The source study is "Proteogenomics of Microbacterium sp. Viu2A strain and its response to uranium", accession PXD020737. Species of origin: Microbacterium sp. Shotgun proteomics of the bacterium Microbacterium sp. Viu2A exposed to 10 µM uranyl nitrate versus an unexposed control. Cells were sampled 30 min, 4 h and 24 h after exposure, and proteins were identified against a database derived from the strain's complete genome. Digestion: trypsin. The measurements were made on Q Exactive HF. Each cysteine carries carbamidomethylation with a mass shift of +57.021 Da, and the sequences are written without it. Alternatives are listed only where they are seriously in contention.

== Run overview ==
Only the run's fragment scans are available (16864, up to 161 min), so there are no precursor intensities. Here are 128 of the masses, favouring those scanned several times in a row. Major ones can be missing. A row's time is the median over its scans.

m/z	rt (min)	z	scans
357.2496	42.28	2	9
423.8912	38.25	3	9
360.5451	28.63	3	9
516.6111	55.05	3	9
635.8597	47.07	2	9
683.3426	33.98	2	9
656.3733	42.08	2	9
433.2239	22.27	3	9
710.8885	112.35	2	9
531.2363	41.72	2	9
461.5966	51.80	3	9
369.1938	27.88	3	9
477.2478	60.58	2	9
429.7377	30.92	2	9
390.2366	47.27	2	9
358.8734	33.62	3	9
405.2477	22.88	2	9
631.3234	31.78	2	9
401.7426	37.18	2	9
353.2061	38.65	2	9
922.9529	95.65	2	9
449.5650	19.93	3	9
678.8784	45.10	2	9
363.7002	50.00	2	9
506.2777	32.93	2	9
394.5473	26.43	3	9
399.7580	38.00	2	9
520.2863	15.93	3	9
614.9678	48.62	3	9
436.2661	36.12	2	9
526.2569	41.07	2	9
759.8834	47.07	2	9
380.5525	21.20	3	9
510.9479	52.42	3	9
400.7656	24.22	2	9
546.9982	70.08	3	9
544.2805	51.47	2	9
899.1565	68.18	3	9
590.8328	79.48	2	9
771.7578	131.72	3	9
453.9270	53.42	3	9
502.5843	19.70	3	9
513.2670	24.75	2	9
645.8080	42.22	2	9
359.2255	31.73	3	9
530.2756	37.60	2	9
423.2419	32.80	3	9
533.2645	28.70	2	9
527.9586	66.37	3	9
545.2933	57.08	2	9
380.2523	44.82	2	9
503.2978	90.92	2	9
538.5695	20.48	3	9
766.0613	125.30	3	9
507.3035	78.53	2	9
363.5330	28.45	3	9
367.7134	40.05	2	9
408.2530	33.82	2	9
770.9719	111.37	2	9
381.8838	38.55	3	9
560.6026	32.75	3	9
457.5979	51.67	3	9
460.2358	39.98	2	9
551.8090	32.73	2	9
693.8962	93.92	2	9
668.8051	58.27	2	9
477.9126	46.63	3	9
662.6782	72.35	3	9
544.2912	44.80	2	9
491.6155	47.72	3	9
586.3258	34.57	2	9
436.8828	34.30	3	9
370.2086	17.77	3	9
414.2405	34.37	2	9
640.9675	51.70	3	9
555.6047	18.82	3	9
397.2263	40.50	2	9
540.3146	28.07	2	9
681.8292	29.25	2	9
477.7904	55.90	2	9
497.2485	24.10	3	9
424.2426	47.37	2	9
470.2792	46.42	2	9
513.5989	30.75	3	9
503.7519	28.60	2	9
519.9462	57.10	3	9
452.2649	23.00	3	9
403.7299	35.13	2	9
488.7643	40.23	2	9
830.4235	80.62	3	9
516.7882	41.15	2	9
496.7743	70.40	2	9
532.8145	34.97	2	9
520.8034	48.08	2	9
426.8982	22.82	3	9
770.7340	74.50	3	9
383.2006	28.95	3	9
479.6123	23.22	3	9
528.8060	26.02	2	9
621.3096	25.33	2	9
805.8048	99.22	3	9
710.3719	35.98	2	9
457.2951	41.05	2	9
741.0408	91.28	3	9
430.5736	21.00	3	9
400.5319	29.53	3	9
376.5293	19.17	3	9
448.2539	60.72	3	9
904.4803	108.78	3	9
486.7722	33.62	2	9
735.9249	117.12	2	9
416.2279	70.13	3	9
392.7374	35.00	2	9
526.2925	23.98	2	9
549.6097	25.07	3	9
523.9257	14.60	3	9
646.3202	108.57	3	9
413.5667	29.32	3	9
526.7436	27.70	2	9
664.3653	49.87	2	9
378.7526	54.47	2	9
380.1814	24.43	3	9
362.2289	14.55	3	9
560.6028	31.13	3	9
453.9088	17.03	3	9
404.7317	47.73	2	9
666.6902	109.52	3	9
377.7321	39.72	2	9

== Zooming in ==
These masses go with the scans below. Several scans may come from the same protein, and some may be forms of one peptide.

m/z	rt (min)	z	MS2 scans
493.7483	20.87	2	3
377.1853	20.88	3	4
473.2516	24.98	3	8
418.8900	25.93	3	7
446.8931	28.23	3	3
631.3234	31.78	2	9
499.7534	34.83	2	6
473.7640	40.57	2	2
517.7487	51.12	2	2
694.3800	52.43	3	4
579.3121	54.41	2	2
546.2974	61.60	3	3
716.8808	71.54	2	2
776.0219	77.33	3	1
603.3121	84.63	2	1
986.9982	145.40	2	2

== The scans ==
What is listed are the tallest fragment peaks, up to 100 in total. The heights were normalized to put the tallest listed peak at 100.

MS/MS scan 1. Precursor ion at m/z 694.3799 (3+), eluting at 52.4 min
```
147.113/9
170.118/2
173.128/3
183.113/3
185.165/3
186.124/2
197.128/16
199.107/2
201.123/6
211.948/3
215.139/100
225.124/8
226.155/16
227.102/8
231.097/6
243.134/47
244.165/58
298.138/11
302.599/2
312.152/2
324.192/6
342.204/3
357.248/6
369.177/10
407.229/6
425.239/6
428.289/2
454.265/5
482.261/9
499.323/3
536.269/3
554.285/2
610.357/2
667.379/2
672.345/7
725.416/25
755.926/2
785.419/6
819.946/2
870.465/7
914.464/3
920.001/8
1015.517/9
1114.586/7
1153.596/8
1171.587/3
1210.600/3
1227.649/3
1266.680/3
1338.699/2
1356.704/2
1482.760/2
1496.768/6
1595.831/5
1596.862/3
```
Assigned peaks:
ion	m/z
y1 +K	147.113
y2 +P	244.165
y3 +L	357.248
y4 +A	428.289
y5 +A	499.323
y7 +PE	725.416
y15++	819.946
y16++ +T	870.465
y17++ +V	920.001
b2 +EI	243.134
b3 +V	342.204
b10	1171.587
b12 +GK	1356.704
y2-H2O	226.155
y6-H2O	610.357
b2-H2O	225.124
b3-H2O	324.192
b4-H2O	425.239
b5-H2O	554.285
b6-H2O	667.379
b10-H2O	1153.596
b11-H2O	1210.600
b12-H2O	1338.699
a2	215.139
VT-CO internal	173.128
VT-H2O internal	183.113
GK internal	186.124
PE-CO internal	199.107
VT internal	201.123
PE internal	227.102
TE internal	231.097
PEA internal	298.138
PEAA internal	369.177
PEAAL internal	482.261
Call: EIVTEISRNEGKPEAALPK, confident, 99%
From: Translation elongation factor Ts (tsf, A0ACD4B1G6, Microbacterium maritypicum)

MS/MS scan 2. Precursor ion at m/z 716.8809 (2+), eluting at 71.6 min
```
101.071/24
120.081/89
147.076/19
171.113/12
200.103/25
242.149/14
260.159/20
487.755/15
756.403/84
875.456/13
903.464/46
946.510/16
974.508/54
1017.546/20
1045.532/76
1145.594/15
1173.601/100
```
Assigned peaks:
ion	m/z
y2 +GA	147.076
y3 +L	260.159
b7	756.403
b8 +F	903.464
b9 +A	974.508
b9++	487.755
b10 +A	1045.532
b11 +Q	1173.601
y3-H2O	242.149
a9	946.510
a10	1017.546
LG internal	171.113
AQ internal	200.103
imm Q	101.071
imm F	120.081
Call: ARLESAQFAAQLGA, probable, 90%
From: Dihydrolipoamide acetyltransferase component of pyruvate dehydrogenase complex (MLI01_19820, A0A4Y4BAF7, Microbacterium maritypicum)

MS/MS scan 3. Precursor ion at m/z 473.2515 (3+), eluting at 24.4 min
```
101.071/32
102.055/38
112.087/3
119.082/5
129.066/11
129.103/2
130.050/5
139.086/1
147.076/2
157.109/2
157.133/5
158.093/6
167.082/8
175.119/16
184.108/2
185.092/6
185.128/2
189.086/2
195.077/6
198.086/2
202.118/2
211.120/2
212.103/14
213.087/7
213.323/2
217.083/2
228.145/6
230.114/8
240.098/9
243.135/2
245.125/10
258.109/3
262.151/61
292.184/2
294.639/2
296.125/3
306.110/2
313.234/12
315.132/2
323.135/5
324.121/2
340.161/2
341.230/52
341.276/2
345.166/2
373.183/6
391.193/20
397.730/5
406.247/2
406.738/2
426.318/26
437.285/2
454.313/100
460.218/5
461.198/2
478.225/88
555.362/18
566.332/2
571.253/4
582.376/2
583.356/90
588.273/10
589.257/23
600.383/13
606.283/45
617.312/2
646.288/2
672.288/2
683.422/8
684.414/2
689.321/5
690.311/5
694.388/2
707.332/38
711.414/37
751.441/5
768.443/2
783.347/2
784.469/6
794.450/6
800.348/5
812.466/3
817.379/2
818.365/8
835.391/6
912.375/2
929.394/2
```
Assigned peaks:
ion	m/z
y1 +R	175.119
y2 +S	262.151
y3 +E	391.193
y4 +S	478.225
y5 +Q	606.283
y6 +T	707.332
y7 +Q	835.391
b2 +RA	228.145
b3 +L	341.230
b4 +L	454.313
b5 +E	583.356
b5++	292.184
b6 +Q	711.414
b7 +T	812.466
b7++	406.738
y1-H2O	157.109
y1-NH3	158.093
y2-NH3	245.125
y3-H2O	373.183
y4-H2O	460.218
y4-NH3	461.198
y5-H2O	588.273
y5-NH3	589.257
y5-H2O++	294.639
y6-H2O	689.321
y6-NH3	690.311
y6-H2O++	345.166
y7-H2O	817.379
y7-NH3	818.365
b2-NH3	211.120
b4-NH3	437.285
b5-NH3	566.332
b6-NH3	694.388
b7-H2O	794.450
b7-H2O++	397.730
a3	313.234
a4	426.318
a5	555.362
a6	683.422
a7	784.469
AL-CO internal	157.133
AL internal	185.128
SE-CO internal	189.086
QT-CO internal	202.118
QT-H2O internal	212.103
SE internal	217.083
QT internal	230.114
EQ-H2O internal	240.098
LE internal	243.135
EQ internal	258.109
imm Q	101.071
imm E	102.055
imm R-NH3	112.087
Call: RALLEQTQSESR, confident, 99%
From: 30S ribosomal protein S1 (rpsA, A0ACD4B9M4, Microbacterium maritypicum)

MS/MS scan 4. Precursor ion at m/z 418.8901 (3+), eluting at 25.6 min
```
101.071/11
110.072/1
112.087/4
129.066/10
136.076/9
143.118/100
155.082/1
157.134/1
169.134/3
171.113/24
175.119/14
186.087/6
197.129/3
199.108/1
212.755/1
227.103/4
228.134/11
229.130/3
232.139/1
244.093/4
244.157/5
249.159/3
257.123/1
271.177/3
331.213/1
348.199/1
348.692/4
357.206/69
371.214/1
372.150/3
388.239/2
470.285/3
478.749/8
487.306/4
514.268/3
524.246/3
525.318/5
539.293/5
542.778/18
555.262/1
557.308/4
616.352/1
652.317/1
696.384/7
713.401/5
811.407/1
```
Assigned peaks:
ion	m/z
y1 +R	175.119
y3 +GR	388.239
y4 +V	487.306
y4++	244.157
y5 +E	616.352
y6 +P	713.401
y6++	357.206
y9++ +GAD	478.749
y10++ +A	514.268
y11++ +G	542.778
b2 +GL	171.113
b3 +G	228.134
y3-NH3	371.214
y4-NH3	470.285
y6-NH3	696.384
y6-H2O++	348.199
y6-NH3++	348.692
y7-NH3	811.407
b7-H2O	524.246
a2	143.118
GA-CO internal	101.071
GA internal	129.066
GAG internal	186.087
PE-CO internal	199.108
PE internal	227.103
GAD internal	244.093
GAGA internal	257.123
PEVGR internal	539.293
imm R-NH3	112.087
Call: GLGAGADPEVGRR, confident, 99%
From: Cell division protein FtsZ (ftsZ, A0ACD4BA80, Microbacterium maritypicum)

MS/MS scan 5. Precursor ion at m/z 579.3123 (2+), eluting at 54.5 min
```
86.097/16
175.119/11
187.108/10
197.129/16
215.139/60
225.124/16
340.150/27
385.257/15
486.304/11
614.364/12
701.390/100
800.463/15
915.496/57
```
Assigned peaks:
ion	m/z
y1 +R	175.119
y3 +PL	385.257
y4 +T	486.304
y5 +Q	614.364
y6 +S	701.390
y7 +V	800.463
y8 +D	915.496
b2-H2O	225.124
b3-H2O	340.150
a2	215.139
VS internal	187.108
imm L/I	86.097
Call: ELDVSQTPLR, confident, 99%
From: GntR family transcriptional regulator (PWF71_02420, A0AAJ6AP43, Microbacterium maritypicum)

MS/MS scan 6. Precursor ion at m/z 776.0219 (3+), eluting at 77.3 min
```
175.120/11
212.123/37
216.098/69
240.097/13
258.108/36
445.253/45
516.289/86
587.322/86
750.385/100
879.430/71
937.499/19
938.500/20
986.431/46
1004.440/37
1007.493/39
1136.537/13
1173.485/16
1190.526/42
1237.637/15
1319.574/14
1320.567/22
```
Assigned peaks:
ion	m/z
y1 +R	175.120
y4 +AQA	445.253
y5 +A	516.289
y6 +A	587.322
y7 +Y	750.385
y8 +E	879.430
y9 +Q	1007.493
y10 +E	1136.537
b9	1004.440
b10 +W	1190.526
b11 +E	1319.574
b9-H2O	986.431
b10-NH3	1173.485
EQ-H2O internal	240.097
EQ internal	258.108
b11 13C	1320.567
Call: EGFDAQREAWEQEYAAAQAR, probable, 90%
From: 30S ribosomal protein S1 (rpsA, A0ACD4B9M4, Microbacterium maritypicum)

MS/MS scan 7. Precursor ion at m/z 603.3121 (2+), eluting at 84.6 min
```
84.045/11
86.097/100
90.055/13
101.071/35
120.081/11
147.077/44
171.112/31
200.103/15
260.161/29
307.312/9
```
Assigned peaks:
ion	m/z
y1 +A	90.055
y2 +G	147.077
y3 +L	260.161
LG internal	171.112
AQ internal	200.103
imm E-H2O	84.045
imm L/I	86.097
imm Q	101.071
imm F	120.081
Call: LESAQFAAQLGA, probable, 90%
From: Dihydrolipoamide acetyltransferase component of pyruvate dehydrogenase complex (MLI01_19820, A0A4Y4BAF7, Microbacterium maritypicum)

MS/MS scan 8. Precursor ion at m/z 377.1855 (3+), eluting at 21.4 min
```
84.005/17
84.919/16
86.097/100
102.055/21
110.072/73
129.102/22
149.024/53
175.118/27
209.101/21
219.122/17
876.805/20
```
Assigned peaks:
ion	m/z
y1 +R	175.118
AH internal	209.101
imm L/I	86.097
imm H	110.072
Call: TNVAHDM[+15.9949]LGR, possible, 60%
From: ATP synthase subunit a (atpB, A0AAD3X6T8, Microbacterium maritypicum), if the peptide is right

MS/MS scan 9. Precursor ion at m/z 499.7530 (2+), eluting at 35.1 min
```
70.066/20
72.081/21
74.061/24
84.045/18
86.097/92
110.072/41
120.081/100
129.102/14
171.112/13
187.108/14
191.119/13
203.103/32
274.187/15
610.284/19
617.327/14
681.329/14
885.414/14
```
Assigned peaks:
ion	m/z
y6	610.284
y7 +A	681.329
y9 +GF	885.414
b2 +IG	171.112
y1-H2O	129.102
y7-CH4SO	617.327
imm L/I	86.097
imm F	120.081
Call: IGFASSAM[+15.9949]AK, probable, 90%
From: ABC transporter ATP-binding protein (NMQ05_08180, A0ACD4BAW6, Microbacterium maritypicum)

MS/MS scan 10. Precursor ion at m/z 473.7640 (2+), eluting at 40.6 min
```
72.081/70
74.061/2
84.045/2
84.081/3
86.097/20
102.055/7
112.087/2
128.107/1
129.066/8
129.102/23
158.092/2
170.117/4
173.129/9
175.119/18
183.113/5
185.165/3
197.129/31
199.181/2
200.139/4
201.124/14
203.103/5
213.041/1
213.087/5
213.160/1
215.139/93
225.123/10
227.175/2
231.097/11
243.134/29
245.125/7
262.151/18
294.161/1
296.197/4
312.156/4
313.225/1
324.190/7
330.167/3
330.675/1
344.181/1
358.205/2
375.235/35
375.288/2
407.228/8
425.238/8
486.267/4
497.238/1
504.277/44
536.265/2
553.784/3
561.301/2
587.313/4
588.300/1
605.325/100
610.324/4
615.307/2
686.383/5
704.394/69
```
Assigned peaks:
ion	m/z
y1 +R	175.119
y2 +S	262.151
y3 +I	375.235
y4 +E	504.277
y5 +T	605.325
y6 +V	704.394
b2 +EI	243.134
y1-NH3	158.092
y2-NH3	245.125
y3-NH3	358.205
y4-H2O	486.267
y5-H2O	587.313
y5-NH3	588.300
y5-H2O++	294.161
y6-H2O	686.383
b2-H2O	225.123
b3-H2O	324.190
b4-H2O	425.238
a1	102.055
a2	215.139
VT-CO internal	173.129
VT-H2O internal	183.113
IV-CO internal	185.165
VT internal	201.124
TE-CO internal	203.103
TE-H2O internal	213.087
IV internal	213.160
TE internal	231.097
VTE-H2O internal	312.156
VTE internal	330.167
TEI internal	344.181
imm V	72.081
imm T	74.061
imm E-H2O	84.045
imm L/I	86.097
imm R-NH3	112.087
Call: EIVTEISR, confident, 99%
From: Translation elongation factor Ts (tsf, A0ACD4B1G6, Microbacterium maritypicum)

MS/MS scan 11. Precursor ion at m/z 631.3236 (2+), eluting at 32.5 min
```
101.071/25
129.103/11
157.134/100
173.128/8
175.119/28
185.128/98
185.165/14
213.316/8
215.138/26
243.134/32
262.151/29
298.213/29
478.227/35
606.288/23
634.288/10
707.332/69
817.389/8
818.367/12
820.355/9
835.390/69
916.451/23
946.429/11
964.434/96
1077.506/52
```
Relative to scan 3, this peptide measures about 156.10 Da lighter. Shared peaks include that scan's y1, y2, y4, y5, y6 and y7. Moved by the same mass: scan 3's b3 to 185.128 (b2 here), b4 to 298.213 (b3 here).
Assigned peaks:
ion	m/z
y1 +R	175.119
y2 +S	262.151
y4 +SE	478.227
y5 +Q	606.288
y6 +T	707.332
y7 +Q	835.390
y8 +E	964.434
b2 +AL	185.128
b3 +L	298.213
y7-NH3	818.367
y8-H2O	946.429
a2	157.134
LE-CO internal	215.138
LE internal	243.134
imm Q	101.071
Call: ALLEQTQSESR, confident, 99%
From: 30S ribosomal protein S1 (rpsA, A0ACD4B9M4, Microbacterium maritypicum)

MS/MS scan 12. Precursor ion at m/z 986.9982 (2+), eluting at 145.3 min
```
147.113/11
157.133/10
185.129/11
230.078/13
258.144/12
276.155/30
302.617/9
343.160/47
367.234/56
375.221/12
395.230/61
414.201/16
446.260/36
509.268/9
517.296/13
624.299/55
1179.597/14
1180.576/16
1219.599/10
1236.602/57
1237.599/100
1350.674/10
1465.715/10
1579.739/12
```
Assigned peaks:
ion	m/z
y1 +K	147.113
y2 +E	276.155
y3 +V	375.221
y4 +A	446.260
y5 +A	517.296
y11	1179.597
y12 +G	1236.602
b4	395.230
b5 +N	509.268
b6 +D	624.299
y2-H2O	258.144
y12-NH3	1219.599
a4	367.234
AI-CO internal	157.133
AI internal	185.129
ND internal	230.078
IND internal	343.160
AIND internal	414.201
Call: [-17.0265]-QVAINDIGSAEDFLAAVEK, confident, 99%
From: 30S ribosomal protein S1 (rpsA, A0ACD4B9M4, Microbacterium maritypicum)

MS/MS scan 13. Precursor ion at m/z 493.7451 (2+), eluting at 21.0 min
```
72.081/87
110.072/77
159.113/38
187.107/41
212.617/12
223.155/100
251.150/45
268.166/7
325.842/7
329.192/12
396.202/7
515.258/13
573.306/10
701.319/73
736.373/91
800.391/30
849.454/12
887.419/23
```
Assigned peaks:
ion	m/z
y3 +GPR	329.192
y5 +GE	515.258
y7 +GE	701.319
y8 +V	800.391
y9 +S	887.419
b2 +VS	187.107
b3-H2O	268.166
a2	159.113
imm V	72.081
Call: VSVGEGEGPR, probable, 85%
From: Pyruvate dehydrogenase (Acetyl-transferring), homodimeric type (aceE, A0ACD4BAR4, Microbacterium maritypicum)

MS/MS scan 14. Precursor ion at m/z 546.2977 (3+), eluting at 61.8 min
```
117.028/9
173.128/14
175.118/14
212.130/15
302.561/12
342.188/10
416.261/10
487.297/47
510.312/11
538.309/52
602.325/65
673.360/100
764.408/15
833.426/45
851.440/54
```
Assigned peaks:
ion	m/z
y1 +R	175.118
y3 +IQ	416.261
y4 +A	487.297
y5 +D	602.325
y6 +A	673.360
b4	342.188
b6 +PV	538.309
b8 +PE	764.408
b9 +S	851.440
b9-H2O	833.426
a6	510.312
Call: AGGRPVPESIADAIQR, confident, 99%
From: Isocitrate lyase/phosphoenolpyruvate mutase family protein (PWF71_09870, A0AAJ5SH37, Microbacterium maritypicum)

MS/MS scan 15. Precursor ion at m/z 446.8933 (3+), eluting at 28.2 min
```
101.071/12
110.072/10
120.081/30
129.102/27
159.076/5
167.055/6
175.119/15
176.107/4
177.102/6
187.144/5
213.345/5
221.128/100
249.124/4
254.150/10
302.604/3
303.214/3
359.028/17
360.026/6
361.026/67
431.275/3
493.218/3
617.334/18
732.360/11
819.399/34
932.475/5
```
Assigned peaks:
ion	m/z
y1 +R	175.119
y2 +K	303.214
y3 +Q	431.275
y5 +GE	617.334
y6 +D	732.360
y7 +S	819.399
y8 +L	932.475
b2 +TF	249.124
a2	221.128
GT internal	159.076
imm Q	101.071
imm F	120.081
Call: TFGTLSDGEQKR, confident, 99%
From: ABC transporter ATP-binding protein (NMQ05_08180, A0ACD4BAW6, Microbacterium maritypicum)

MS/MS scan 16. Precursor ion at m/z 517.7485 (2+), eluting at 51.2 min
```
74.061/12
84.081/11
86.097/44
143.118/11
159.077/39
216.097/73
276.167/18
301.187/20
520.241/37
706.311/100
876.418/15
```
Assigned peaks:
ion	m/z
y2 +TR	276.167
y4 +DE	520.241
y5 +W	706.311
y7 +GL	876.418
b2 +TG	159.077
b3 +G	216.097
a1	74.061
imm L/I	86.097
Call: TGGLWDETR, confident, 99%
From: DUF3710 domain-containing protein (F6W70_08860, A0AAD3X549, Microbacterium maritypicum)

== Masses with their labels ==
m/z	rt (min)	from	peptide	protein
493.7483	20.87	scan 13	VSVGEGEGPR	aceE
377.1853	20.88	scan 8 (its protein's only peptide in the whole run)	TNVAHDM[+15.9949]LGR (uncertain)	atpB, if the peptide is right (rests on one peptide)
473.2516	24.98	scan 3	RALLEQTQSESR	rpsA
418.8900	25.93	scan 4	GLGAGADPEVGRR	ftsZ
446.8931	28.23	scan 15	TFGTLSDGEQKR	ABC transporter ATP-binding protein (A0ACD4BAW6)
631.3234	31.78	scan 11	ALLEQTQSESR	rpsA
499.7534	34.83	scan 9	IGFASSAM[+15.9949]AK	ABC transporter ATP-binding protein (A0ACD4BAW6)
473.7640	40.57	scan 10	EIVTEISR	tsf
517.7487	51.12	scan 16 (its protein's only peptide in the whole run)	TGGLWDETR	DUF3710 domain-containing protein (A0AAD3X549) (rests on one peptide)
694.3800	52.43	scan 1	EIVTEISRNEGKPEAALPK	tsf
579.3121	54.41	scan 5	ELDVSQTPLR	GntR family transcriptional regulator (A0AAJ6AP43)
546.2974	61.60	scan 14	AGGRPVPESIADAIQR	Isocitrate lyase/phosphoenolpyruvate mutase family protein (A0AAJ5SH37)
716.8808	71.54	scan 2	ARLESAQFAAQLGA	Dihydrolipoamide acetyltransferase component of pyruvate dehydrogenase complex (A0A4Y4BAF7)
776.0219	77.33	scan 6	EGFDAQREAWEQEYAAAQAR	rpsA
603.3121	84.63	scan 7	LESAQFAAQLGA	Dihydrolipoamide acetyltransferase component of pyruvate dehydrogenase complex (A0A4Y4BAF7)
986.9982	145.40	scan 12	[-17.0265]-QVAINDIGSAEDFLAAVEK	rpsA

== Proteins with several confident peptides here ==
- Scans 1 and 10: 2 peptides of Translation elongation factor Ts (tsf, A0ACD4B1G6, Microbacterium maritypicum). These scans cover residues 208-226 of its 275 residues.
- Scans 2 and 7: 2 peptides of Dihydrolipoamide acetyltransferase component of pyruvate dehydrogenase complex (MLI01_19820, A0A4Y4BAF7, Microbacterium maritypicum). These scans cover residues 575-588 of its 588 residues.
- Scans 3, 6, 11 and 12: 4 peptides of 30S ribosomal protein S1 (rpsA, A0ACD4B9M4, Microbacterium maritypicum). These scans cover residues 12-30, 190-201 and 410-429 of its 484 residues.
- Scans 9 and 15: 2 peptides of ABC transporter ATP-binding protein (NMQ05_08180, A0ACD4BAW6, Microbacterium maritypicum). These scans cover residues 80-89 and 140-151 of its 261 residues.